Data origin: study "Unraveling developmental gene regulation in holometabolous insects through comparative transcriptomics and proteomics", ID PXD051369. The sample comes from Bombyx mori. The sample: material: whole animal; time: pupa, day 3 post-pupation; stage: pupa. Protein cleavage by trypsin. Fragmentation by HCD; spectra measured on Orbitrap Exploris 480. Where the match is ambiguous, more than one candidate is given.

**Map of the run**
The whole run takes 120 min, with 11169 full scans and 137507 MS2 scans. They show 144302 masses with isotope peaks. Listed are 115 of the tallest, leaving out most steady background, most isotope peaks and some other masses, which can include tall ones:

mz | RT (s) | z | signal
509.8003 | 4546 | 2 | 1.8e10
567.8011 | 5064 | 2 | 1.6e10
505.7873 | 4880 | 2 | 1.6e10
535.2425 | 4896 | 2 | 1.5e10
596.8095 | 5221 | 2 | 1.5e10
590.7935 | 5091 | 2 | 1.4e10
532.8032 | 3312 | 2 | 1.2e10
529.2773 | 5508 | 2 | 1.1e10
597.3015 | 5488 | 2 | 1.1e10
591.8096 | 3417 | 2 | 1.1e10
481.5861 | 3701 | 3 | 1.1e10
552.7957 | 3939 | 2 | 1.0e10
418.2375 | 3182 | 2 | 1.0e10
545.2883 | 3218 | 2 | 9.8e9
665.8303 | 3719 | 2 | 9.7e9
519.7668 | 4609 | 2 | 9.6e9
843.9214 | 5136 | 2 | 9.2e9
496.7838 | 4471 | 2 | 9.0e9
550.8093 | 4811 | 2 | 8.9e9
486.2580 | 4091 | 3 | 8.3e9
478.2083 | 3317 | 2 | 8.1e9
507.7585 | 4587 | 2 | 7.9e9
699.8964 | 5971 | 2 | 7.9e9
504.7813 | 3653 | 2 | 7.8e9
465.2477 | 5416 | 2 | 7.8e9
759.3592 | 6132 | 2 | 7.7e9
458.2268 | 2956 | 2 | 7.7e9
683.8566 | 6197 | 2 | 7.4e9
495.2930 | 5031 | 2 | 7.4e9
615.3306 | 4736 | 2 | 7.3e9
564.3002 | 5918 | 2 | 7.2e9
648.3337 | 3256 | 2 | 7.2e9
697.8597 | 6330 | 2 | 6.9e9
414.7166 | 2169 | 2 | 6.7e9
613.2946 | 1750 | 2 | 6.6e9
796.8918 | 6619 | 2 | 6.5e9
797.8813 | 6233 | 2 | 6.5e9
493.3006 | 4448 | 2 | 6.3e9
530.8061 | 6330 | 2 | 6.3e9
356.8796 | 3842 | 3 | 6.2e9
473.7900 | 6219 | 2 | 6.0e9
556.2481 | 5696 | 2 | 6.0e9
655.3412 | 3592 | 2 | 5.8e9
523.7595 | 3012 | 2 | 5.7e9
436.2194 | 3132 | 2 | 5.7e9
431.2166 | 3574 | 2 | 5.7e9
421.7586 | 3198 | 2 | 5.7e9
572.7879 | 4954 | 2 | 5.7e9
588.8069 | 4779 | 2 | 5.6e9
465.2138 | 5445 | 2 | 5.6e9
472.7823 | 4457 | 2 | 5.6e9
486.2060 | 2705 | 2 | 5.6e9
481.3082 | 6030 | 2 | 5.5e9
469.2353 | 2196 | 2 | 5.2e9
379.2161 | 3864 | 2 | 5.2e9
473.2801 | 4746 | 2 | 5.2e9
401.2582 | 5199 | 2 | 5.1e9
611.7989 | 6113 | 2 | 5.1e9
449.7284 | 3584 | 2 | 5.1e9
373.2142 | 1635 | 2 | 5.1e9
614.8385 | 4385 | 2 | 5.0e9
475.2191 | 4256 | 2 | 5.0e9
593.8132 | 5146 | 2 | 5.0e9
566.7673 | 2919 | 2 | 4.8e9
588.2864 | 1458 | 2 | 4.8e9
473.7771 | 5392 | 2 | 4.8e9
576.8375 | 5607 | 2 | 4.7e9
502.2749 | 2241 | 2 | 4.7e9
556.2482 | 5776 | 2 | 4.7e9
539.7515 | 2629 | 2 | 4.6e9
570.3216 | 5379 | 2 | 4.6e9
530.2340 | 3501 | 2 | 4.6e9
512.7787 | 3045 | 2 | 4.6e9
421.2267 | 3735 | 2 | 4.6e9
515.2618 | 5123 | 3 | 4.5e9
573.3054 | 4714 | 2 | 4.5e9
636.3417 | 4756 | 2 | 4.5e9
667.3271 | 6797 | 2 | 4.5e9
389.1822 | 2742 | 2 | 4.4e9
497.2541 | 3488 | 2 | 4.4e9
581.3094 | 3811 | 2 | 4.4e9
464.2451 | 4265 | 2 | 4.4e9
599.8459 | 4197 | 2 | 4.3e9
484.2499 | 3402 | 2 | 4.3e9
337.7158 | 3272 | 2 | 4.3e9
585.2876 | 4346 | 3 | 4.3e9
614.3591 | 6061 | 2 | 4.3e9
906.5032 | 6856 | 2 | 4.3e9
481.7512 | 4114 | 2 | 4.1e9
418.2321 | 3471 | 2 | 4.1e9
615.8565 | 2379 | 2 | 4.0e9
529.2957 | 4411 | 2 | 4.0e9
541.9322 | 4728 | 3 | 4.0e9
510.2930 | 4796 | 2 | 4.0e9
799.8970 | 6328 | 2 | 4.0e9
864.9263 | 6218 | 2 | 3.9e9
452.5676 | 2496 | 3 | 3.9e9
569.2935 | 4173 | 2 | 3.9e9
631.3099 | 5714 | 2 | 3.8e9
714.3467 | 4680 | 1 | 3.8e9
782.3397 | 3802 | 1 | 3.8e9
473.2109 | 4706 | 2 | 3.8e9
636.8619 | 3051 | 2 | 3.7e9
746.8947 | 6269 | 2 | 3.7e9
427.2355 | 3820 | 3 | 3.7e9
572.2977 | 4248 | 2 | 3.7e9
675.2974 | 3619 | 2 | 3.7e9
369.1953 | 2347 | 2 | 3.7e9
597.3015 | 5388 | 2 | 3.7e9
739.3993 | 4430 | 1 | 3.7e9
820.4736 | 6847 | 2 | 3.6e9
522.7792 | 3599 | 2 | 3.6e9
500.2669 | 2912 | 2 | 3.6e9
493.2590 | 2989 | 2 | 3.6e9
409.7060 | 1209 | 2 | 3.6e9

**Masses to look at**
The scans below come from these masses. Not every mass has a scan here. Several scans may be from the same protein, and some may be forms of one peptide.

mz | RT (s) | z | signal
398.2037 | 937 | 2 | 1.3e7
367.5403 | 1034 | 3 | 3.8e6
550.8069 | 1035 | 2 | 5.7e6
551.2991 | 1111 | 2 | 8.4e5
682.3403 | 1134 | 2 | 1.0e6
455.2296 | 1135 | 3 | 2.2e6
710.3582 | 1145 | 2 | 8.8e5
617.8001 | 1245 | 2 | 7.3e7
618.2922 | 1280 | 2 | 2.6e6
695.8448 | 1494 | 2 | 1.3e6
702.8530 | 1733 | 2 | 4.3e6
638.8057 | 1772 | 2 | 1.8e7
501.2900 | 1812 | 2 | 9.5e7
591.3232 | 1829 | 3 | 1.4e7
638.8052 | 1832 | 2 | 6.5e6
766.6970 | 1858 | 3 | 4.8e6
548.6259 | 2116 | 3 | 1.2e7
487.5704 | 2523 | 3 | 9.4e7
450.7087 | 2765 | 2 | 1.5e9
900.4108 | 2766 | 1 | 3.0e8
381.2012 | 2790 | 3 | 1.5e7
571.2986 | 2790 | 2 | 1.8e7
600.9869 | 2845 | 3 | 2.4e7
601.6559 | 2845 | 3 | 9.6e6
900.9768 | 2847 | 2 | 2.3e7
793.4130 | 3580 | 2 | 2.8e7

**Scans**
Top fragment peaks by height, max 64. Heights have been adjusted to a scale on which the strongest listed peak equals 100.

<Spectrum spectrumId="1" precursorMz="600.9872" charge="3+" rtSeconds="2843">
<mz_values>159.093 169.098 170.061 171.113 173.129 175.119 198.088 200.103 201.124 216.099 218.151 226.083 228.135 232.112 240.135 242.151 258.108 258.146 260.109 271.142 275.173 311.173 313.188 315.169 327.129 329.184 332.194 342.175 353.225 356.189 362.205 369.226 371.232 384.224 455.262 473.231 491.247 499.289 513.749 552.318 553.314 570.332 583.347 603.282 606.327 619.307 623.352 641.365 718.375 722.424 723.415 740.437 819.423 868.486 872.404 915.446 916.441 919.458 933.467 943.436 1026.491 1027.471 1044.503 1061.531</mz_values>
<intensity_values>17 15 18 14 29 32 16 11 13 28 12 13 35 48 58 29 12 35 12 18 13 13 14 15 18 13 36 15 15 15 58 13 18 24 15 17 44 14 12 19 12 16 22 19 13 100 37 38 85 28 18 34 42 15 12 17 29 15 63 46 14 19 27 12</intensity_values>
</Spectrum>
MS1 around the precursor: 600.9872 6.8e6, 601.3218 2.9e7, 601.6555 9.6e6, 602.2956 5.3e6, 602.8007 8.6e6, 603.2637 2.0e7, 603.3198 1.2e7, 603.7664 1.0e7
Fragment matches: 619.307 = y(5); 718.375 = y(6); 933.467 = y(8); 240.135 = b(2)-H2O; 362.205 = y(3); 491.247 = y(4); 819.423 = y(7); 641.365 = b(6); 623.352 = b(6)-H2O; 258.146 = b(2); 228.135 = int VQ; 740.437 = b(7); 242.151 = int LQ; 173.129 = int TV-CO; 916.441 = y(8)-NH3; 216.099 = int NT; 722.424 = b(7)-H2O; 1044.503 = y(9)-NH3; 384.224 = int LQAA; 552.318 = b(5)-H2O; 271.142 = int QAA; 371.232 = b(3); 198.088 = int NT-H2O; 570.332 = b(5); 315.169 = int NTV; 868.486 = b(8); 171.113 = int AV; 313.188 = int LQA; 499.289 = b(4); 201.124 = int TV; 275.173 = y(2); 311.173 = int TVQ-H2O; 329.184 = int TVQ; 258.108 = int QE; 1061.531 = y(9); 200.103 = int QA
Putative peptide: EKLQAAVQNTVQESQK (99%)

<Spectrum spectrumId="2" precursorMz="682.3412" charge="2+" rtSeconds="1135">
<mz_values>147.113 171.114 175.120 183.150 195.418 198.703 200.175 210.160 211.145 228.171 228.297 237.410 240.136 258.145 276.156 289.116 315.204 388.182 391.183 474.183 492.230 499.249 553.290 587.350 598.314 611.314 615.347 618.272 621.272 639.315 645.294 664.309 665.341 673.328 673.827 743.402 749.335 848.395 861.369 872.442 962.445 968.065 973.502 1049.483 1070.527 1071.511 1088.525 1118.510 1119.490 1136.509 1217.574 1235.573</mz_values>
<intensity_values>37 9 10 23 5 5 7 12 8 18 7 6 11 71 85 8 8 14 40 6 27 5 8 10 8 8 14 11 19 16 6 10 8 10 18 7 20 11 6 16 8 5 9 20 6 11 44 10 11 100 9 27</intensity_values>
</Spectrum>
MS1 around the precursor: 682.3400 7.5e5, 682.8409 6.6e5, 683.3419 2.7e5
Fragment matches: 1136.509 = y(10); 276.156 = y(2); 258.145 = y(2)-H2O; 1088.525 = b(10); 391.183 = y(3); 147.113 = y(1); 1235.573 = y(11); 492.230 = y(4); 749.335 = y(6); 1049.483 = y(9); 621.272 = y(5); 673.827 = prec-NH3++; 228.171 = b(2); 872.442 = b(8); 615.347 = b(6); 388.182 = int VSSN; 210.160 = b(2)-H2O; 1071.511 = b(10)-NH3; 848.395 = y(7); 1119.490 = y(10)-NH3; 673.328 = prec-H2O++; 1118.510 = y(10)-H2O; 587.350 = a(6); 973.502 = b(9); 1217.574 = b(11); 289.116 = int SSN; 598.314 = b(6)-NH3; 962.445 = y(8); 211.145 = b(2)-NH3; 315.204 = b(3); 743.402 = b(7); 200.175 = a(2); 1070.527 = b(10)-H2O; 474.183 = int QETN(deam); 499.249 = b(5)-NH3
Putative peptide: KVSSNVQETN(deam)EK (99%)

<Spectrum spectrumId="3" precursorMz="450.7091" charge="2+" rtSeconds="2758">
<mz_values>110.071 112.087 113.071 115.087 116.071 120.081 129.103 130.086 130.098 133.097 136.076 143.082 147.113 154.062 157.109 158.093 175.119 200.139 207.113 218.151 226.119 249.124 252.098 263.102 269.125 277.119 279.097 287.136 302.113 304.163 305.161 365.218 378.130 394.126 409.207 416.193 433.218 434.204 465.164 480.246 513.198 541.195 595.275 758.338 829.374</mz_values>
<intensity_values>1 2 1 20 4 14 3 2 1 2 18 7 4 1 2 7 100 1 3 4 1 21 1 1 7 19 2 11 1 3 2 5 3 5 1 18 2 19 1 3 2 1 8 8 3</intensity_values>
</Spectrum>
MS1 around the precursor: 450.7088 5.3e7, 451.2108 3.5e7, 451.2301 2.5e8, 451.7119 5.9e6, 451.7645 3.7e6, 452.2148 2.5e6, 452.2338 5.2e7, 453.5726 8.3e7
Fragment matches: 115.087 = a(2); 136.076 = imm(Y); 120.081 = imm(F); 758.338 = y(6); 595.275 = y(5); 143.082 = b(2); 394.126 = int YDD; 365.218 = y(3); 218.151 = y(2); 147.113 = y(1); 129.103 = y(1)-H2O; 480.246 = y(4); 829.374 = y(7); 378.130 = int DDF; 130.086 = y(1)-NH3; 465.164 = int AYDD; 200.139 = y(2)-H2O; 541.195 = int YDDF
Putative peptide: AAYDDFAK (99%)

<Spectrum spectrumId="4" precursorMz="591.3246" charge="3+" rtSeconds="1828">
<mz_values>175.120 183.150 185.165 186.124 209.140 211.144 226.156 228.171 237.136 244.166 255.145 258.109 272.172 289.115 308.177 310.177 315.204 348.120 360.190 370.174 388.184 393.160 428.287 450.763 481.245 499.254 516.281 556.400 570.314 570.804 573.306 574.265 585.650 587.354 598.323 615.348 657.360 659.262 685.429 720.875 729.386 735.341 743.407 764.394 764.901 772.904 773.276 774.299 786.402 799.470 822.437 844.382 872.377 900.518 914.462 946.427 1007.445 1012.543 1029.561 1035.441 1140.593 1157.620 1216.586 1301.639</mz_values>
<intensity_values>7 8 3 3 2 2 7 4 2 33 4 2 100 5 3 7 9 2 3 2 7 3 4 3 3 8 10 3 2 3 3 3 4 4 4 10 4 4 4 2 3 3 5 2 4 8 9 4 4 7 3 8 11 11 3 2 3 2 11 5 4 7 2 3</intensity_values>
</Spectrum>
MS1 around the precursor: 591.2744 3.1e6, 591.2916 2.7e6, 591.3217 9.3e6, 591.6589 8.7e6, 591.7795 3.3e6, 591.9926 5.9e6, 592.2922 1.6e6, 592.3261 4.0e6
Compared with scan 2, this peptide measures about 408.28 Da heavier. Shared peaks include that scan's b(2), b(3), b(6) and b(7). Shifted by that mass: that scan's y(3) to 799.470 (y(7) here), y(4) to 900.518 (y(8) here), y(5) to 1029.561 (y(9) here), y(6) to 1157.620 (y(10) here).
Fragment matches: 244.166 = y(2); 1029.561 = y(9); 900.518 = y(8); 615.348 = b(6); 516.281 = b(5); 315.204 = b(3); 499.254 = b(5)-NH3; 772.904 = y(14)++; 226.156 = y(2)-H2O; 1157.620 = y(10); 799.470 = y(7); 388.184 = int VSSN; 743.407 = b(7); 289.115 = int SSN; 764.901 = b(14)++; 1140.593 = y(10)-NH3; 598.323 = b(6)-NH3; 585.650 = prec-NH3+++; 228.171 = b(2); 428.287 = y(4); 685.429 = y(6); 587.354 = a(6); 822.437 = y(15)++; 729.386 = b(13)++; 450.763 = y(8)++; 570.804 = y(10)-NH3++; 308.177 = b(6)++; 764.394 = y(14)-NH3++; 258.109 = int QE; 1012.543 = y(9)-NH3; 570.314 = y(10)-H2O++; 211.144 = b(2)-NH3; 720.875 = b(13)-NH3++; 1216.586 = b(11)
Putative peptide: KVSSNVQETNEKLAPK (99%)

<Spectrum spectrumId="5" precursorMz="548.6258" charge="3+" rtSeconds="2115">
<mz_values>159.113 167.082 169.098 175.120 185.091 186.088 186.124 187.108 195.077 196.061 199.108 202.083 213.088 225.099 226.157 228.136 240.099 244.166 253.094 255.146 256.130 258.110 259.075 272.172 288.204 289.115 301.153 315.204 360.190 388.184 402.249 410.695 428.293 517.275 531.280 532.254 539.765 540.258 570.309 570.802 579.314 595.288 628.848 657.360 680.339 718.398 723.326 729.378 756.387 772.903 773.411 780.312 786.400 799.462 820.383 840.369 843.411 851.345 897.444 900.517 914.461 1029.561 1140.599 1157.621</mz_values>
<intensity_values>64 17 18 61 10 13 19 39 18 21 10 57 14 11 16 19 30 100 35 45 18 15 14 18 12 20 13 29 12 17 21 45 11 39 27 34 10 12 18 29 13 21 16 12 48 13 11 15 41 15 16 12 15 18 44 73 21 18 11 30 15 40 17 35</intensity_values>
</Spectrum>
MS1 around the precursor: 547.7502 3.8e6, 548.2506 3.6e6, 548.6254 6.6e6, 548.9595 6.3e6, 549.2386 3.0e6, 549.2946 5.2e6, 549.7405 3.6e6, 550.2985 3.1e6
Compared with scan 4, the neutral mass is about 128.10 Da lighter. Recurring here: that scan's y(2), y(4), y(8), y(9), y(10) and y(14)++. Moved by the same mass: scan 4's b(3) to 187.108 (b(2) here), b(5) to 388.184 (b(4) here).
Fragment matches: 244.166 = y(2); 159.113 = a(2); 1029.561 = y(9); 187.108 = b(2); 1157.621 = y(10); 900.517 = y(8); 315.204 = y(3); 570.802 = y(10)-NH3++; 289.115 = int SSN; 570.309 = y(10)-H2O++; 256.130 = b(3)-H2O; 169.098 = b(2)-H2O; 388.184 = b(4); 1140.599 = y(10)-NH3; 226.157 = y(2)-H2O; 773.411 = y(14)++ isotope; 628.848 = y(11)++; 772.903 = y(14)++; 579.314 = y(10)++; 301.153 = int SNV; 360.190 = a(4); 428.293 = y(4)
Putative peptide: VSSNVQETNEKLAPK (99%)

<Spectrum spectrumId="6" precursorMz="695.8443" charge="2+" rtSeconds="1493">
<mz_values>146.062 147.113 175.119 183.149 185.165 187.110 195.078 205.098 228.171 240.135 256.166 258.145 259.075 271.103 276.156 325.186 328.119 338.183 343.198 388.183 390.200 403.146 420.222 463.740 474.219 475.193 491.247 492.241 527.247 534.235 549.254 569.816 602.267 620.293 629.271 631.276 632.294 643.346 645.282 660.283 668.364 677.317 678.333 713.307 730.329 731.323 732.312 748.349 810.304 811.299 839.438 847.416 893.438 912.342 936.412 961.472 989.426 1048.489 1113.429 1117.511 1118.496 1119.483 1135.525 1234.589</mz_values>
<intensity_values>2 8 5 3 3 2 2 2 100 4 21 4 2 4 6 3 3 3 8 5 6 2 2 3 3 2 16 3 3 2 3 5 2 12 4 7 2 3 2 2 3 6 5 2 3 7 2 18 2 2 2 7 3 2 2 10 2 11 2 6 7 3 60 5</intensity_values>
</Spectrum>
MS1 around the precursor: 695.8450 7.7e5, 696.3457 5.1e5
Fragment matches: 228.171 = a(2); 1135.525 = y(10); 256.166 = b(2); 748.349 = y(6); 491.247 = y(4); 620.293 = y(5); 1048.489 = y(9); 147.113 = y(1); 343.198 = b(3); 847.416 = y(7); 1118.496 = y(10)-NH3; 731.323 = y(6)-NH3; 390.200 = y(3); 276.156 = y(2); 1117.511 = y(10)-H2O; 388.183 = int VSSN; 1234.589 = y(11); 258.145 = y(2)-H2O; 492.241 = b(9)-H2O++; 474.219 = y(4)-NH3; 325.186 = b(3)-H2O; 643.346 = b(6); 527.247 = b(5)-NH3; 187.110 = int VS
Putative peptide: (fo)-KVSSNVQETNEK (60%); K(fo)VSSNVQETNEK (30%)

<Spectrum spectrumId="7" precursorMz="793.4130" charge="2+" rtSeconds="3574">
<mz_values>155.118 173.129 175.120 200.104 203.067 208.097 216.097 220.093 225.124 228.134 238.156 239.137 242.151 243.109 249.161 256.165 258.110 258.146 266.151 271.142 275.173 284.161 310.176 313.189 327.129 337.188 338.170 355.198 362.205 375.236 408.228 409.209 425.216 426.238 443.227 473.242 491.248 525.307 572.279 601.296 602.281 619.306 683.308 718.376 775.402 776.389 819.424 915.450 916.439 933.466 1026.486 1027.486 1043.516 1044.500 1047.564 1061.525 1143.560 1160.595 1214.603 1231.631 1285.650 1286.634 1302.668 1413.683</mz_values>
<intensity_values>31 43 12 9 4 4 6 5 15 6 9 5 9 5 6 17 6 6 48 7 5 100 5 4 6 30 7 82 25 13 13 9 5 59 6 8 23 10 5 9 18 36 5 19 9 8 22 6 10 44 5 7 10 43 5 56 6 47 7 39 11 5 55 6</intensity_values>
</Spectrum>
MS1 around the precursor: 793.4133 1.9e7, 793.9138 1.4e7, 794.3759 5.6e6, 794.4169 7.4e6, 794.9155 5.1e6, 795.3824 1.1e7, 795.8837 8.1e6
Against scan 1, the neutral mass is about 215.13 Da lighter. Shared peaks include scan 1's y(2), y(3), y(4), y(5), y(6), y(7), y(8) and y(9). Moved by the same mass: scan 1's b(4) to 284.161 (b(2) here), b(5) to 355.198 (b(3) here), b(6) to 426.238 (b(4) here), b(7) to 525.307 (b(5) here).
Fragment matches: 284.161 = b(2); 355.198 = b(3); 426.238 = b(4); 1061.525 = y(9); 1302.668 = y(12); 266.151 = b(2)-H2O; 1160.595 = y(10); 933.466 = y(8); 1044.500 = y(9)-NH3; 1231.631 = y(11); 619.306 = y(5); 337.188 = b(3)-H2O; 362.205 = y(3); 491.248 = y(4); 819.424 = y(7); 718.376 = y(6); 602.281 = y(5)-NH3; 256.165 = a(2); 408.228 = b(4)-H2O; 1285.650 = y(12)-NH3; 916.439 = y(8)-NH3; 525.307 = b(5); 1043.516 = y(9)-H2O; 601.296 = y(5)-H2O; 200.104 = int QA; 409.209 = b(4)-NH3; 242.151 = int AAV; 473.242 = y(4)-H2O; 271.142 = int QAA; 1214.603 = y(11)-NH3; 338.170 = b(3)-NH3; 1143.560 = y(10)-NH3; 216.097 = int NT; 443.227 = int VQNT; 915.450 = y(8)-H2O; 258.146 = y(2)-NH3; 258.110 = int QE; 228.134 = int VQ; 243.109 = int QN; 275.173 = y(2)
Putative peptide: (ac)-LQAAVQNTVQESQK (65%)

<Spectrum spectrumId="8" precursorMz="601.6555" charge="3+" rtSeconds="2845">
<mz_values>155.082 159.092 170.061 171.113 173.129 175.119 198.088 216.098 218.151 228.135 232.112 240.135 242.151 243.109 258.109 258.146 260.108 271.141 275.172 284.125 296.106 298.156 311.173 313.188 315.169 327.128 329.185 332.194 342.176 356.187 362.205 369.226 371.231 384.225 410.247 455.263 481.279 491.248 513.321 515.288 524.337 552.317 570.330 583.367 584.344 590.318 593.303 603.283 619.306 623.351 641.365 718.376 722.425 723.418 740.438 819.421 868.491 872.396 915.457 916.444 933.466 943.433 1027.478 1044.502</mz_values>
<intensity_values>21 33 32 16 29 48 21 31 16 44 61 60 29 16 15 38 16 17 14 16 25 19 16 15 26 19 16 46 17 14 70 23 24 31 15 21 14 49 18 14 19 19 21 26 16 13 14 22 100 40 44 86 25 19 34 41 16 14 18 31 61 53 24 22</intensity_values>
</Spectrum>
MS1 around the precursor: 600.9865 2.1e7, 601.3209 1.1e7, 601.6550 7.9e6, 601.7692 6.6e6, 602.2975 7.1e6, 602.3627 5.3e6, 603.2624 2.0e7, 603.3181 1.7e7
Fragment matches: 619.306 = y(5); 718.376 = y(6); 362.205 = y(3); 933.466 = y(8); 240.135 = b(2)-H2O; 491.248 = y(4); 228.135 = int VQ; 641.365 = b(6); 819.421 = y(7); 623.351 = b(6)-H2O; 258.146 = b(2); 740.438 = b(7); 916.444 = y(8)-NH3; 384.225 = int LQAA; 216.098 = int NT; 242.151 = int LQ; 315.169 = int NTV; 722.425 = b(7)-H2O; 371.231 = b(3); 1044.502 = y(9)-NH3; 570.330 = b(5); 198.088 = int NT-H2O; 552.317 = b(5)-H2O; 915.457 = y(8)-H2O; 342.176 = int VQN; 271.141 = int QAA; 311.173 = int TVQ-H2O; 329.185 = int TVQ; 243.109 = int QN; 868.491 = b(8); 171.113 = int AV; 258.109 = int QE; 313.188 = int LQA; 275.172 = y(2); 481.279 = b(4)-H2O
Putative peptide: EKLQAAVQNTVQESQK selected as M+2 (99%)

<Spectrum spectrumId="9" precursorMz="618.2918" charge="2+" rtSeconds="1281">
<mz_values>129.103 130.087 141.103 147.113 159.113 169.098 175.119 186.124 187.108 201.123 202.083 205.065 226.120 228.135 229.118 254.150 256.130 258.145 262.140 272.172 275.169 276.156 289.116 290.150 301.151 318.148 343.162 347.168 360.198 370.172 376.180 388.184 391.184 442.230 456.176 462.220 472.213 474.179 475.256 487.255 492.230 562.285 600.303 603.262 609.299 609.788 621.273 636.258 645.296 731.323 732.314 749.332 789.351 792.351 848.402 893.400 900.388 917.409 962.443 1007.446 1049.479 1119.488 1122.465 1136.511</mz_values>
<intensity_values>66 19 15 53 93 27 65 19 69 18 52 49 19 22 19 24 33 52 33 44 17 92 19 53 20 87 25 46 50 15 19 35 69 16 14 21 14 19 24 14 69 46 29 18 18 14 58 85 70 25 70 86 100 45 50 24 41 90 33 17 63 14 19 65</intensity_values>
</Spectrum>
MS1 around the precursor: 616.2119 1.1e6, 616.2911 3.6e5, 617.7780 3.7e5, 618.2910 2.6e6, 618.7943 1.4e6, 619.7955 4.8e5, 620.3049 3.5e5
Compared with scan 2, the neutral mass is about 128.10 Da lighter. Shared peaks include scan 2's y(3), y(4), y(5), y(6), y(7), y(8), y(9) and y(10). Shifted by that mass: that scan's b(3) to 187.108 (b(2) here), b(6) to 487.255 (b(5) here).
Fragment matches: 159.113 = a(2); 276.156 = y(2); 749.332 = y(6); 187.108 = b(2); 391.184 = y(3); 492.230 = y(4); 129.103 = y(1)-H2O; 1136.511 = y(10); 1049.479 = y(9); 621.273 = y(5); 147.113 = y(1); 258.145 = y(2)-H2O; 202.083 = int SN; 848.402 = y(7); 388.184 = b(4); 256.130 = b(3)-H2O; 962.443 = y(8); 169.098 = b(2)-H2O; 731.323 = y(6)-H2O; 228.135 = int VQ; 301.151 = int SNV; 130.087 = y(1)-NH3; 289.116 = int SSN; 603.262 = y(5)-H2O; 370.172 = b(4)-H2O; 487.255 = b(5); 1119.488 = y(10)-NH3
Putative peptide: VSSNVQETN(deam)EK (99%)

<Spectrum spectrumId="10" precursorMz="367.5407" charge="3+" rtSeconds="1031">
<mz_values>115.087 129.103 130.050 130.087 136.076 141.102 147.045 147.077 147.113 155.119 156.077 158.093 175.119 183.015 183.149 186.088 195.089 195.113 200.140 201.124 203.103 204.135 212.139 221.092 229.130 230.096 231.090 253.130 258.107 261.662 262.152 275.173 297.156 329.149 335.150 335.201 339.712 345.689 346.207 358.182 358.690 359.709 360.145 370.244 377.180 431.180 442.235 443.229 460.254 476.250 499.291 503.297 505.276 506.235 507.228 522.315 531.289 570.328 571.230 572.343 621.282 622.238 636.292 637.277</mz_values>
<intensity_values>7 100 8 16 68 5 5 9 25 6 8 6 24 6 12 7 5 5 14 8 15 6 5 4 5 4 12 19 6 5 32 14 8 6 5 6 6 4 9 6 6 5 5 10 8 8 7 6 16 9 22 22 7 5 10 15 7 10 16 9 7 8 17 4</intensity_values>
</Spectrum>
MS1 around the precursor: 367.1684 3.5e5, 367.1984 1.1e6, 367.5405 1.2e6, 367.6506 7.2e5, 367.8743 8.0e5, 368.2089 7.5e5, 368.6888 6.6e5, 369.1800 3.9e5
Fragment matches: 499.291 = b(4); 460.254 = y(4); 275.173 = y(2); 570.328 = b(5); 370.244 = b(3); 147.077 = y(1); 346.207 = y(3); 130.050 = y(1)-NH3; 531.289 = y(5); 443.229 = y(4)-NH3
Putative peptide: KIQEAANAKQ (90%)

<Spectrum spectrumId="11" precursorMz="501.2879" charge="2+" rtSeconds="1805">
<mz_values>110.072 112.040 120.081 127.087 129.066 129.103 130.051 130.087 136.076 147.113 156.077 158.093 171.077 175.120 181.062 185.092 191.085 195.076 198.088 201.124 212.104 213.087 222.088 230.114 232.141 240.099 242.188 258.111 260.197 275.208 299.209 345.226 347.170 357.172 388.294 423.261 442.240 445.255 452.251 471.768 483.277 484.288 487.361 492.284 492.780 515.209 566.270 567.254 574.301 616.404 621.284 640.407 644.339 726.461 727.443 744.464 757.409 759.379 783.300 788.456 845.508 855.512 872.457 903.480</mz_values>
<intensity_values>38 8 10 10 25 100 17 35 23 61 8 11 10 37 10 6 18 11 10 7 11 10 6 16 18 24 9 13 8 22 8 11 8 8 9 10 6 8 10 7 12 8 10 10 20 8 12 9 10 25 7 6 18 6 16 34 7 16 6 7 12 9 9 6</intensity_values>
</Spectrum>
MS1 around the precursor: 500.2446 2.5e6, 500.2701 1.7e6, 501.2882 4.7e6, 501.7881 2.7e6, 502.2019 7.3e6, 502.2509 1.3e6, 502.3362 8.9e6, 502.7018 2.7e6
Fragment matches: 129.103 = y(1)-H2O; 147.113 = y(1); 130.087 = y(1)-NH3; 744.464 = y(6); 616.404 = y(5); 129.066 = a(1); 240.099 = b(2)-H2O; 275.208 = y(2); 492.780 = prec-NH3++; 727.443 = y(6)-NH3; 230.114 = a(2); 258.111 = b(2); 845.508 = y(7); 487.361 = y(4); 492.284 = prec-H2O++; 423.261 = y(7)++; 388.294 = y(3); 515.209 = b(4); 726.461 = y(6)-H2O
Putative peptide: (ac)-NTQEVIKK (90%)

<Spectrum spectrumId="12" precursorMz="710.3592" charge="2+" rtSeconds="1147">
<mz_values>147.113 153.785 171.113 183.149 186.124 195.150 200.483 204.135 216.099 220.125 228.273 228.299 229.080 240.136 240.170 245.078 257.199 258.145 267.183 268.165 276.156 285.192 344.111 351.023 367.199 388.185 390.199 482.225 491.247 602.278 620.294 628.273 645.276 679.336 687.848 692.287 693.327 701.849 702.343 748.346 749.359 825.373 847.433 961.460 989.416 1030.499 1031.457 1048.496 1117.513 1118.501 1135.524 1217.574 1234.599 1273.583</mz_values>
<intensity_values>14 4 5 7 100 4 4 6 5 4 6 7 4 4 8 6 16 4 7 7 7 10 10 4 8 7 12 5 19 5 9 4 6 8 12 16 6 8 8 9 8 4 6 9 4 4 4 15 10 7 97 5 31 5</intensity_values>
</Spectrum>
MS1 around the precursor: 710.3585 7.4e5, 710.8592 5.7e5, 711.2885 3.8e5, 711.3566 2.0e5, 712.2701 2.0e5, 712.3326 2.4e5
Fragment matches: 186.124 = b(1); 1135.524 = y(10); 1234.599 = y(11); 491.247 = y(4); 257.199 = a(2); 1048.496 = y(9); 147.113 = y(1); 390.199 = y(3); 285.192 = b(2); 1117.513 = y(10)-H2O; 961.460 = y(8); 620.294 = y(5); 748.346 = y(6); 701.849 = prec-NH3++; 268.165 = b(2)-NH3; 1118.501 = y(10)-NH3; 267.183 = b(2)-H2O; 276.156 = y(2); 388.185 = int VSSN; 602.278 = y(5)-H2O; 1217.574 = y(11)-NH3; 216.099 = int TN; 258.145 = y(2)-H2O; 1031.457 = y(9)-NH3
Putative peptide: (cam)-KVSSNVQETNEK (80%); K(cam)VSSNVQETNEK (10%)

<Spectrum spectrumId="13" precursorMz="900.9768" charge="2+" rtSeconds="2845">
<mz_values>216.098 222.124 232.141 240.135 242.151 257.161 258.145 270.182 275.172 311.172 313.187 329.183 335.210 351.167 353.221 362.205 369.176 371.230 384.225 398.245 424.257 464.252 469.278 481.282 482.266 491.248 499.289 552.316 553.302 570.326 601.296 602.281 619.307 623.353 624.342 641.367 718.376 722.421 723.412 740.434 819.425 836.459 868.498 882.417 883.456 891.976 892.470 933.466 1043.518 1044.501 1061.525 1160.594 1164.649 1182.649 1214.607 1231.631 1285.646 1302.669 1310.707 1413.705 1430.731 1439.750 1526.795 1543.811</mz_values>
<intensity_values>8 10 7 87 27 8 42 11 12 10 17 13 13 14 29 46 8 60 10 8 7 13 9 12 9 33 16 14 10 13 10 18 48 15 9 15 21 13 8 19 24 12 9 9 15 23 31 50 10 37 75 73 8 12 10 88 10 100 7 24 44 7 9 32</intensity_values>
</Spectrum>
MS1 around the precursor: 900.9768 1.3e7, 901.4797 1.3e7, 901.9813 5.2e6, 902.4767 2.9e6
The same neutral mass as scan 1, at another charge and at about the same time. Recurring here: that scan's y(2), y(3), y(4), y(5), y(6), y(7), y(8) and y(9).
Fragment matches: 1302.669 = y(12); 1231.631 = y(11); 240.135 = b(2)-H2O; 1061.525 = y(9); 1160.594 = y(10); 371.230 = b(3); 933.466 = y(8); 619.307 = y(5); 362.205 = y(3); 1430.731 = y(13); 258.145 = b(2); 1044.501 = y(9)-NH3; 491.248 = y(4); 1543.811 = y(14); 892.470 = prec-NH3++; 353.221 = b(3)-H2O; 242.151 = int LQ; 819.425 = y(7); 1413.705 = y(13)-NH3; 891.976 = prec-H2O++; 718.376 = y(6); 740.434 = b(7); 602.281 = y(5)-NH3; 313.187 = int LQA; 499.289 = b(4); 641.367 = b(6); 623.353 = b(6)-H2O; 552.316 = b(5)-H2O; 329.183 = int TVQ; 722.421 = b(7)-H2O; 570.326 = b(5); 836.459 = y(15)++; 1182.649 = b(11); 481.282 = b(4)-H2O; 275.172 = y(2); 311.172 = int TVQ-H2O; 601.296 = y(5)-H2O; 1285.646 = y(12)-NH3; 1214.607 = y(11)-NH3; 384.225 = int LQAA; 553.302 = b(5)-NH3; 1043.518 = y(9)-H2O; 868.498 = b(8); 482.266 = b(4)-NH3; 624.342 = b(6)-NH3; 1526.795 = b(14); 216.098 = int NT; 257.161 = y(2)-H2O; 723.412 = b(7)-NH3; 1164.649 = b(11)-H2O; 1439.750 = b(13); 1310.707 = b(12)
Putative peptide: EKLQAAVQNTVQESQK (99%)

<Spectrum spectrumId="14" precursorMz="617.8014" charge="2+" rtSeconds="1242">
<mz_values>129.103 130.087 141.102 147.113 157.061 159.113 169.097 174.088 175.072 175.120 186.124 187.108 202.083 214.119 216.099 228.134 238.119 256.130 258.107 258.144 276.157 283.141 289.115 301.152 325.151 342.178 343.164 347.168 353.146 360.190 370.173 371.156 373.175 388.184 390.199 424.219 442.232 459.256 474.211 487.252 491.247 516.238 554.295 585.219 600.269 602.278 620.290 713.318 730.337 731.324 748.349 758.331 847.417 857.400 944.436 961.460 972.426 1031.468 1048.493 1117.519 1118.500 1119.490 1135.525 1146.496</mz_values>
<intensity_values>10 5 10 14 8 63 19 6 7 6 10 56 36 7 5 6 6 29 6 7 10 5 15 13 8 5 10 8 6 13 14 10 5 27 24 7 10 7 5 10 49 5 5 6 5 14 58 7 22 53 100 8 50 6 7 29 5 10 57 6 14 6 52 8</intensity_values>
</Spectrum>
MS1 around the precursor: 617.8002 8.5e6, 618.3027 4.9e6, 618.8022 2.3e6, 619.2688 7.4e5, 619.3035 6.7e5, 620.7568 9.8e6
Compared with scan 9, this peptide measures about 0.98 Da lighter. Shared peaks include scan 9's b(2), b(4), b(5), y(1) and y(2). Shifted by that mass: that scan's y(3) to 390.199, y(4) to 491.247, y(5) to 620.290, y(6) to 748.349, y(7) to 847.417.
Fragment matches: 748.349 = y(6); 159.113 = a(2); 620.290 = y(5); 1048.493 = y(9); 187.108 = b(2); 731.324 = y(6)-NH3; 1135.525 = y(10); 847.417 = y(7); 491.247 = y(4); 202.083 = int SN; 256.130 = b(3)-H2O; 961.460 = y(8); 388.184 = b(4); 390.199 = y(3); 730.337 = y(6)-H2O; 169.097 = b(2)-H2O; 289.115 = int SSN; 147.113 = y(1); 1118.500 = y(10)-NH3; 602.278 = y(5)-H2O; 370.173 = b(4)-H2O; 301.152 = int SNV; 360.190 = a(4); 186.124 = int NV-CO; 1031.468 = y(9)-NH3; 129.103 = y(1)-H2O; 371.156 = b(4)-NH3; 487.252 = b(5); 276.157 = y(2); 157.061 = int SS-H2O; 258.144 = y(2)-H2O; 175.072 = int SS; 214.119 = int NV; 459.256 = a(5); 944.436 = y(8)-NH3; 258.107 = int QE; 228.134 = int VQ; 1117.519 = y(10)-H2O; 174.088 = int SN-CO; 342.178 = int NVQ; 283.141 = int SNV-H2O; 216.099 = int TN; 516.238 = y(9)-NH3++; 130.087 = y(1)-NH3; 373.175 = y(3)-NH3
Putative peptide: VSSNVQETNEK (99%)

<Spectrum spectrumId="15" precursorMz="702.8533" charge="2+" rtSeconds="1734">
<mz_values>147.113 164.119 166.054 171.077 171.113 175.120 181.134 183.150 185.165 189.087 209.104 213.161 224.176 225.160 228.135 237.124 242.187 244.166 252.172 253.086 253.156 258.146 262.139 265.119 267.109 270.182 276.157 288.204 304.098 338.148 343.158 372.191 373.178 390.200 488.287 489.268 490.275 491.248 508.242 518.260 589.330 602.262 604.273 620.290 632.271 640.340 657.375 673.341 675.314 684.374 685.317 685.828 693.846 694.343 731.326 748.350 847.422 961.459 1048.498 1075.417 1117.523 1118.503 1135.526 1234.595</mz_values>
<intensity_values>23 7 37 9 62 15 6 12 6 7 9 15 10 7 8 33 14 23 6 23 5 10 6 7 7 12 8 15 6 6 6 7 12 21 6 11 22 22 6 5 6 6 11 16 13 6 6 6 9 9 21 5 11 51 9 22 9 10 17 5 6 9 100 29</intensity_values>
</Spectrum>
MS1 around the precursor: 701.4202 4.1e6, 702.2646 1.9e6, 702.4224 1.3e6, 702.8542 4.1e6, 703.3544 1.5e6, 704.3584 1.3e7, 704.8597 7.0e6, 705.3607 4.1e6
Compared with scan 14, this peptide measures about 170.10 Da heavier. The peaks in common include scan 14's y(3), y(4), y(5), y(6), y(7), y(8), y(9) and y(10).
Fragment matches: 1135.526 = y(10); 171.113 = b(1); 694.343 = prec-NH3++; 1234.595 = y(11); 147.113 = y(1); 491.248 = y(4); 748.350 = y(6); 390.200 = y(3); 1048.498 = y(9); 620.290 = y(5); 242.187 = a(2); 270.182 = b(2); 693.846 = prec-H2O++; 258.146 = y(2)-H2O; 961.459 = y(8); 731.326 = y(6)-NH3; 847.422 = y(7); 1118.503 = y(10)-NH3; 228.135 = int VQ; 276.157 = y(2); 372.191 = y(3)-H2O; 1117.523 = y(10)-H2O; 252.172 = b(2)-H2O; 253.156 = b(2)-NH3
Putative peptide: (ac)-KVSSNVQETNEK (90%)

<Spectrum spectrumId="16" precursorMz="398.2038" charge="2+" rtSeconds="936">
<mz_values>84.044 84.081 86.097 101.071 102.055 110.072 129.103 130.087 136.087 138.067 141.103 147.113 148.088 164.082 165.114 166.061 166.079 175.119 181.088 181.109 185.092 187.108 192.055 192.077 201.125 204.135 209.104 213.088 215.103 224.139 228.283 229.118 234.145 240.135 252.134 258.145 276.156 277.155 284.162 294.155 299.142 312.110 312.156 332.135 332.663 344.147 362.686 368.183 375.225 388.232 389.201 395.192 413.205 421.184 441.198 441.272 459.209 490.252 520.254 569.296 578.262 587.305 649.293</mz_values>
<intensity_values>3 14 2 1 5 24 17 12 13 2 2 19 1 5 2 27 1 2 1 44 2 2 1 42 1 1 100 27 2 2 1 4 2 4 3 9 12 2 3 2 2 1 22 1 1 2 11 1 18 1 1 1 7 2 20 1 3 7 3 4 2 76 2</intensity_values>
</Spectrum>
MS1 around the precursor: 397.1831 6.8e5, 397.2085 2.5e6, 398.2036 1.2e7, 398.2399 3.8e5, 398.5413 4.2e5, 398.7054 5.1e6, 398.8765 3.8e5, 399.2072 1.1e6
Fragment matches: 209.104 = b(2); 587.305 = y(5); 181.109 = a(2); 213.088 = int PD; 110.072 = imm(H); 312.156 = int PDV; 441.198 = int PDVE; 147.113 = y(1); 375.225 = y(3); 129.103 = y(1)-H2O; 84.081 = imm(K-NH3); 130.087 = y(1)-NH3; 276.156 = y(2); 362.686 = y(6)++; 258.145 = y(2)-H2O; 490.252 = y(4); 102.055 = imm(E); 569.296 = y(5)-H2O; 229.118 = int VE; 84.044 = imm(E-H2O); 520.254 = b(5); 421.184 = b(4); 649.293 = b(6); 294.155 = y(5)++; 344.147 = int DVE; 187.108 = int DV-CO; 185.092 = int PD-CO; 215.103 = int DV; 389.201 = prec-H2O++; 201.125 = int VE-CO
Putative peptide: AHPDVEK (99%)

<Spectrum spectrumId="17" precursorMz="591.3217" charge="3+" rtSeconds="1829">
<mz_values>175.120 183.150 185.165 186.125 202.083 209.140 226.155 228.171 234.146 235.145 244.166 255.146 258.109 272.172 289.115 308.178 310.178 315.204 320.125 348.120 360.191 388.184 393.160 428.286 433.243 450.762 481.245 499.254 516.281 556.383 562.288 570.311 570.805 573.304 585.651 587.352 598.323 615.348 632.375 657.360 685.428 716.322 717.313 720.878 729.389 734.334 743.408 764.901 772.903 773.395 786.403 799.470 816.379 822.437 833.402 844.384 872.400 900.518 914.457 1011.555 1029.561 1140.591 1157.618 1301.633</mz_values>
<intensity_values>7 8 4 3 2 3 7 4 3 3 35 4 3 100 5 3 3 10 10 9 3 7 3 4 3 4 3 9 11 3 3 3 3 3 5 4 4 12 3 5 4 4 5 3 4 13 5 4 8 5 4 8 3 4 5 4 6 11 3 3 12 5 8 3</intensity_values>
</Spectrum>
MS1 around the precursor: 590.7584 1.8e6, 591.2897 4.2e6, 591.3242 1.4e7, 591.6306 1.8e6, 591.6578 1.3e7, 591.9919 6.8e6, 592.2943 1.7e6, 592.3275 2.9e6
The same precursor as scan 4 and at about the same time. Shared peaks include that scan's y(6), y(7), y(8), y(8)++, y(9), y(10), y(14)++ and y(15)++.
Fragment matches: 244.166 = y(2); 1029.561 = y(9); 615.348 = b(6); 900.518 = y(8); 516.281 = b(5); 315.204 = b(3); 499.254 = b(5)-NH3; 772.903 = y(14)++; 1157.618 = y(10); 799.470 = y(7); 226.155 = y(2)-H2O; 388.184 = int VSSN; 289.115 = int SSN; 1140.591 = y(10)-NH3; 743.408 = b(7); 585.651 = prec-NH3+++; 764.901 = b(14)++; 228.171 = b(2); 428.286 = y(4); 822.437 = y(15)++; 598.323 = b(6)-NH3; 450.762 = y(8)++; 685.428 = y(6); 729.389 = b(13)++; 587.352 = a(6); 308.178 = b(6)++; 570.805 = y(10)-NH3++; 556.383 = y(5); 1011.555 = y(9)-H2O; 570.311 = y(10)-H2O++; 720.878 = b(13)-NH3++; 258.109 = int QE; 202.083 = int SN
Putative peptide: KVSSNVQETNEKLAPK (99%)

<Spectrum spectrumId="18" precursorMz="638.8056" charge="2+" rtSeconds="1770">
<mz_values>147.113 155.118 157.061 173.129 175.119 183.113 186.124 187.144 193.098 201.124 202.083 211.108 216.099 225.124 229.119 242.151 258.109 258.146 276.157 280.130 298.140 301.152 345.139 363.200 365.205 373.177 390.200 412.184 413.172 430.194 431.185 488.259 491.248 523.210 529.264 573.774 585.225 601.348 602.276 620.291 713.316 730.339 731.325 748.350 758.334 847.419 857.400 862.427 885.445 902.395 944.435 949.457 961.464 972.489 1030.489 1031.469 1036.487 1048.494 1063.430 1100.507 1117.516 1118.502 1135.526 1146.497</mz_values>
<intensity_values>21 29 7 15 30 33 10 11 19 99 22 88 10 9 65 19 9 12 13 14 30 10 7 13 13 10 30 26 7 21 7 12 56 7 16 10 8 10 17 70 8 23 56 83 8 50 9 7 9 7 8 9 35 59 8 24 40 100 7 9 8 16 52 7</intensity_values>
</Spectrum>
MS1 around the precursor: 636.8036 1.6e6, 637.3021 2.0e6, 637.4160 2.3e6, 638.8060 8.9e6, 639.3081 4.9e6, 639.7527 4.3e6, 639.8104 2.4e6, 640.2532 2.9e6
Against scan 14, the neutral mass is about 42.01 Da heavier. Shared peaks include scan 14's y(3), y(4), y(5), y(6), y(7), y(8), y(9) and y(10). Shifted by that mass: that scan's b(2) to 229.119, b(4) to 430.194, b(5) to 529.264.
Fragment matches: 1048.494 = y(9); 201.124 = a(2); 211.108 = b(2)-H2O; 748.350 = y(6); 620.291 = y(5); 229.119 = b(2); 491.248 = y(4); 731.325 = y(6)-NH3; 1135.526 = y(10); 847.419 = y(7); 961.464 = y(8); 390.200 = y(3); 298.140 = b(3)-H2O; 412.184 = b(4)-H2O; 1031.469 = y(9)-NH3; 730.339 = y(6)-H2O; 202.083 = int SN; 430.194 = b(4); 147.113 = y(1); 602.276 = y(5)-H2O; 1118.502 = y(10)-NH3; 529.264 = b(5); 276.157 = y(2); 258.146 = y(2)-H2O; 301.152 = int SNV; 216.099 = int TN; 373.177 = y(3)-NH3; 258.109 = int QE; 1030.489 = y(9)-H2O; 1117.516 = y(10)-H2O; 944.435 = y(8)-NH3; 413.172 = b(4)-NH3
Putative peptide: (ac)-VSSNVQETNEK (90%)

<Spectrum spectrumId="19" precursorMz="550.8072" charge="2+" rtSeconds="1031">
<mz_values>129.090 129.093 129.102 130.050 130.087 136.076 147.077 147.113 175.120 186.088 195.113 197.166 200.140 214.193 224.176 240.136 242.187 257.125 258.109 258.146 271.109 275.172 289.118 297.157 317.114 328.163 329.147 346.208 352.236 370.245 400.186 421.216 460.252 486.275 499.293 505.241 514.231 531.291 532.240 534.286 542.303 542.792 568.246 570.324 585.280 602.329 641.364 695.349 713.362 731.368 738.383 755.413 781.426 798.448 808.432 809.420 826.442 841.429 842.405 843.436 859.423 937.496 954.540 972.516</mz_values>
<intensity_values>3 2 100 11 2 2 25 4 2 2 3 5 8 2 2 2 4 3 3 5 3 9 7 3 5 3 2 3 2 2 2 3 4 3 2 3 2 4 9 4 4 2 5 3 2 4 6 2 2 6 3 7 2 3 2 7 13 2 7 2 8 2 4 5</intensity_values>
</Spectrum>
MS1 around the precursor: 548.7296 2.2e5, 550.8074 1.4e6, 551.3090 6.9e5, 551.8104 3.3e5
The same neutral mass as scan 10, at another charge and at about the same time. Recurring here: scan 10's b(3), b(4), b(5), y(1), y(2), y(3), y(4) and y(5).
Fragment matches: 147.077 = y(1); 826.442 = b(8); 130.050 = y(1)-NH3; 275.172 = y(2); 200.140 = int AK; 859.423 = y(8); 842.405 = y(8)-NH3; 755.413 = b(7); 809.420 = b(8)-NH3; 731.368 = y(7); 641.364 = b(6); 972.516 = y(9); 258.146 = y(2)-NH3; 531.291 = y(5); 602.329 = y(6); 542.303 = prec-NH3++; 460.252 = y(4); 242.187 = b(2); 954.540 = b(9); 738.383 = b(7)-NH3; 258.109 = int QE; 421.216 = y(8)-H2O++; 798.448 = a(8); 570.324 = b(5); 328.163 = int AANA; 257.125 = int AAN; 346.208 = y(3); 186.088 = int AN; 370.245 = b(3); 841.429 = y(8)-H2O; 224.176 = b(2)-H2O; 400.186 = int QEAA; 499.293 = b(4); 329.147 = int QEA; 214.193 = a(2); 713.362 = y(7)-H2O; 808.432 = b(8)-H2O; 352.236 = b(3)-H2O
Putative peptide: KIQEAANAKQ (99%)

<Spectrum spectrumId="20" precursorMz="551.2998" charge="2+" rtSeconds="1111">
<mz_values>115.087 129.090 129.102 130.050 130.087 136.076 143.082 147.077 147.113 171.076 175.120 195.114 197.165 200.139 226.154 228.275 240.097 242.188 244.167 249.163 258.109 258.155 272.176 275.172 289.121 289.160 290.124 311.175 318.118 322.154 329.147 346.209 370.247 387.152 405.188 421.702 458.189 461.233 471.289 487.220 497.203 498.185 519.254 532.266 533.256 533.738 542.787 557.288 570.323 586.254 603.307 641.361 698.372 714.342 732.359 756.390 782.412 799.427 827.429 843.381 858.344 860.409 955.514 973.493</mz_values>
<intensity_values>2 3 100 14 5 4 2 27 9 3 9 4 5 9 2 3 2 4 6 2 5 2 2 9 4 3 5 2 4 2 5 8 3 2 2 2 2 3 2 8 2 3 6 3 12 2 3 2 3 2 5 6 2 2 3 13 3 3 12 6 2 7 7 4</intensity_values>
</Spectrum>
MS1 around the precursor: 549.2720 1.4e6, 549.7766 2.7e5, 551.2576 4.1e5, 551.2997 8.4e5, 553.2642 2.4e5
Relative to scan 10, the neutral mass is about 0.98 Da heavier. The peaks in common include that scan's b(3), b(5), y(1), y(2) and y(3). Moved by the same mass: that scan's y(4) to 461.233, y(5) to 532.266.
Fragment matches: 147.077 = y(1); 130.050 = y(1)-NH3; 756.390 = b(7); 827.429 = b(8); 275.172 = y(2); 346.209 = y(3); 860.409 = y(8); 955.514 = b(9); 843.381 = y(8)-NH3; 641.361 = b(6); 329.147 = int QEA; 603.307 = y(6); 258.109 = int AAN(deam); 973.493 = y(9); 242.188 = b(2); 570.323 = b(5); 732.359 = y(7); 370.247 = b(3); 542.787 = prec-NH3++; 532.266 = y(5); 461.233 = y(4); 799.427 = a(8); 421.702 = y(8)-H2O++; 387.152 = int EAAN(deam); 714.342 = y(7)-H2O
Putative peptide: KIQEAAN(deam)AKQ (99%)

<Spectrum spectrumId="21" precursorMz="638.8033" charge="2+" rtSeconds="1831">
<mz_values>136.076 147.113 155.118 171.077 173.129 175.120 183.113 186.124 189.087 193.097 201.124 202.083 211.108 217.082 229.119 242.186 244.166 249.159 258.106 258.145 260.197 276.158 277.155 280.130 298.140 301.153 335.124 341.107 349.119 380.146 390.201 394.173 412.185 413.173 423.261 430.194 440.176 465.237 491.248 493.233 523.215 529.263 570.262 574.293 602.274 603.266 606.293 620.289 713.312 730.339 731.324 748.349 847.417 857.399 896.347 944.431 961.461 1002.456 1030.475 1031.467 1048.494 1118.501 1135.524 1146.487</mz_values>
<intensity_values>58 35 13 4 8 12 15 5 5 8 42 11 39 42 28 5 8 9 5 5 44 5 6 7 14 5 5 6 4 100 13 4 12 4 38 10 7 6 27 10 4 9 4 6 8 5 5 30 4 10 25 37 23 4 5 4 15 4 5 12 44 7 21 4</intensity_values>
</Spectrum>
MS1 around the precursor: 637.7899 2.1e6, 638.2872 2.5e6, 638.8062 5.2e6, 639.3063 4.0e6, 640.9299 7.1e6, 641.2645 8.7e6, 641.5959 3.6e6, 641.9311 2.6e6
The same precursor as scan 18. The peaks in common include scan 18's y(3), y(4), y(5), y(6), y(7), y(8), y(9) and y(10).
Fragment matches: 1048.494 = y(9); 201.124 = a(2); 211.108 = b(2)-H2O; 748.349 = y(6); 147.113 = y(1); 620.289 = y(5); 229.119 = b(2); 491.248 = y(4); 731.324 = y(6)-NH3; 847.417 = y(7); 1135.524 = y(10); 961.461 = y(8); 298.140 = b(3)-H2O; 390.201 = y(3); 412.185 = b(4)-H2O; 1031.467 = y(9)-NH3; 202.083 = int SN; 430.194 = b(4); 730.339 = y(6)-H2O; 529.263 = b(5); 602.274 = y(5)-H2O; 1118.501 = y(10)-NH3; 276.158 = y(2); 1030.475 = y(9)-H2O; 258.145 = y(2)-H2O; 603.266 = y(5)-NH3; 301.153 = int SNV; 944.431 = y(8)-NH3
Putative peptide: (ac)-VSSNVQETNEK (85%)

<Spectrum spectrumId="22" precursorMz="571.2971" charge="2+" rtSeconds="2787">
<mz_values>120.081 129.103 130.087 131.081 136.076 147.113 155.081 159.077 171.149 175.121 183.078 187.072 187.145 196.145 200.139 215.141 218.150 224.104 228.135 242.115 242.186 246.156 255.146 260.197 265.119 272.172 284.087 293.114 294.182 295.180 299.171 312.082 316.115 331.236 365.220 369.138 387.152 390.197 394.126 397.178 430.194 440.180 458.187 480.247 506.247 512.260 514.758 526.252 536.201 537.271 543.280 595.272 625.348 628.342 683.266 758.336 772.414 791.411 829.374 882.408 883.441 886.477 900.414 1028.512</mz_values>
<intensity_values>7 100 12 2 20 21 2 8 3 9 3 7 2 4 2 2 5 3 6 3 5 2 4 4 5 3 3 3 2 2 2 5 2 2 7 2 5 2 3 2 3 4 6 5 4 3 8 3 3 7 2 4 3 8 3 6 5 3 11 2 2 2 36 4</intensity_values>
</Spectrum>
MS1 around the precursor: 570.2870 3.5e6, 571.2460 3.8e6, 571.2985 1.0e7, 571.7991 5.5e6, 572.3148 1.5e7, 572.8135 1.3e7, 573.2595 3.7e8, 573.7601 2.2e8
Relative to scan 3, this peptide measures about 241.18 Da heavier. Shared peaks include that scan's y(1), y(2), y(3), y(4), y(5), y(6) and y(7).
Fragment matches: 129.103 = y(1)-H2O; 900.414 = y(8); 147.113 = y(1); 136.076 = imm(Y); 130.087 = y(1)-NH3; 829.374 = y(7); 514.758 = y(9)++; 365.220 = y(3); 120.081 = imm(F); 758.336 = y(6); 242.186 = b(2); 218.150 = y(2); 480.247 = y(4); 595.272 = y(5); 1028.512 = y(9); 506.247 = y(9)-NH3++; 394.126 = int YDD; 882.408 = y(8)-H2O; 200.139 = y(2)-H2O
Putative peptide: IKAAYDDFAK (99%)

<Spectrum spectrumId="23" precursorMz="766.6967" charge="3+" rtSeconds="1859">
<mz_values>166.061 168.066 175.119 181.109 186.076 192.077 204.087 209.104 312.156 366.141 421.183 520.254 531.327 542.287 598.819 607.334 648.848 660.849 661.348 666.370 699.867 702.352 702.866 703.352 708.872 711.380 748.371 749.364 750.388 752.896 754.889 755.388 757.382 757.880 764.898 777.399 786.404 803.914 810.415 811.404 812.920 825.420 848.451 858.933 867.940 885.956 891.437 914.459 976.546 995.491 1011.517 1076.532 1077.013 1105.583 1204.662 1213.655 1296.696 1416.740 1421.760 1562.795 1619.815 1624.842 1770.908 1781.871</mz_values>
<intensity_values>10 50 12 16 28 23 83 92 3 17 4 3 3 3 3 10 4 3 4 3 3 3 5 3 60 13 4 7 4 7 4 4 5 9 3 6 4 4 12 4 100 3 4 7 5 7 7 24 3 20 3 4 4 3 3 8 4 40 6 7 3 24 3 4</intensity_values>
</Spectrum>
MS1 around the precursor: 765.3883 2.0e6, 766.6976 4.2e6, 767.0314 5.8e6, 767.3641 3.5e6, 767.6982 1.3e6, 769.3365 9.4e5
Fragment matches: 812.920 = Y1++; 209.104 = b(2); 204.087 = ox HexNAc; 168.066 = ox HexNAc-2H2O; 186.076 = ox HexNAc-H2O; 1624.842 = Y1; 914.459 = Y2++; 995.491 = Y3++; 366.141 = ox HexHexNAc; 181.109 = a(2); 711.380 = Y0++; 175.119 = y(1); 607.334 = y(11)++; 1213.655 = y(11); 891.437 = b(8); 885.956 = Y1+Fuc++; 1421.760 = Y0; 777.399 = b(7); 421.183 = b(4); 531.327 = y(5); 520.254 = b(5); 598.819 = y(11)-NH3++; 1770.908 = Y1+Fuc; 542.287 = Y1+++; 312.156 = int PDV
Putative peptide: AHPDVEKN(HexNAc2Hex2Fuc1)ATALR (90%)

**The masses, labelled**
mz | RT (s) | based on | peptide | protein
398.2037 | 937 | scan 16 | AHPDVEK | Apolipophorin-III (A0A8R2R2W4)
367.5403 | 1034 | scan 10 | KIQEAANAKQ | Apolipophorin-III (A0A8R2R2W4)
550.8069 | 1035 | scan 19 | KIQEAANAKQ | Apolipophorin-III (A0A8R2R2W4)
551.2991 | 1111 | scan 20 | KIQEAAN(deam)AKQ | Apolipophorin-III (A0A8R2R2W4)
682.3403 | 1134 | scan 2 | KVSSNVQETN(deam)EK | Apolipophorin-III (A0A8R2R2W4)
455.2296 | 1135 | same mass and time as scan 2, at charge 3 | KVSSNVQETN(deam)EK | Apolipophorin-III (A0A8R2R2W4)
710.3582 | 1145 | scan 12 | (cam)-KVSSNVQETNEK (site uncertain) | Apolipophorin-III (A0A8R2R2W4)
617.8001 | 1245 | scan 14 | VSSNVQETNEK | Apolipophorin-III (A0A8R2R2W4)
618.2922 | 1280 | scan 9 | VSSNVQETN(deam)EK | Apolipophorin-III (A0A8R2R2W4)
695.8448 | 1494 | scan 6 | (fo)-KVSSNVQETNEK (site uncertain) | Apolipophorin-III (A0A8R2R2W4)
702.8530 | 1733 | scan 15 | (ac)-KVSSNVQETNEK | Apolipophorin-III (A0A8R2R2W4)
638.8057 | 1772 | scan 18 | (ac)-VSSNVQETNEK | Apolipophorin-III (A0A8R2R2W4)
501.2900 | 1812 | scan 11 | (ac)-NTQEVIKK | Apolipophorin-III (A0A8R2R2W4)
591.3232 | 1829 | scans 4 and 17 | KVSSNVQETNEKLAPK | Apolipophorin-III (A0A8R2R2W4)
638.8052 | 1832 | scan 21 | (ac)-VSSNVQETNEK | Apolipophorin-III (A0A8R2R2W4)
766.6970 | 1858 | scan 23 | AHPDVEKN(HexNAc2Hex2Fuc1)ATALR | Apolipophorin-III (A0A8R2R2W4)
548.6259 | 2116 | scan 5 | VSSNVQETNEKLAPK | Apolipophorin-III (A0A8R2R2W4)
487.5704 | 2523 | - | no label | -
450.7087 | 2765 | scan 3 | AAYDDFAK | Apolipophorin-III (A0A8R2R2W4)
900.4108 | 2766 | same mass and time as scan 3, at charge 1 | AAYDDFAK | Apolipophorin-III (A0A8R2R2W4)
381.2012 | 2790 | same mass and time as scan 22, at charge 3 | IKAAYDDFAK | Apolipophorin-III (A0A8R2R2W4)
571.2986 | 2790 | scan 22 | IKAAYDDFAK | Apolipophorin-III (A0A8R2R2W4)
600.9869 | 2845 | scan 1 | EKLQAAVQNTVQESQK | Apolipophorin-III (A0A8R2R2W4)
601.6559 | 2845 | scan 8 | EKLQAAVQNTVQESQK selected as M+2 | Apolipophorin-III (A0A8R2R2W4)
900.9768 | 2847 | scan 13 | EKLQAAVQNTVQESQK | Apolipophorin-III (A0A8R2R2W4)
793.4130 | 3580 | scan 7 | (ac)-LQAAVQNTVQESQK (uncertain) | Apolipophorin-III (A0A8R2R2W4), if the peptide is right

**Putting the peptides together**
- Scans 1, 2, 3, 4, 5, 6, 8, 9, 10, 11, 12, 13, 14, 15, 16, 17, 18, 19, 20, 21, 22 and 23: 11 peptides of Apolipophorin-III (692632, A0A8R2R2W4). These scans cover residues 199-227 and 231-273 of its 273 residues. Scan 7 may belong here too.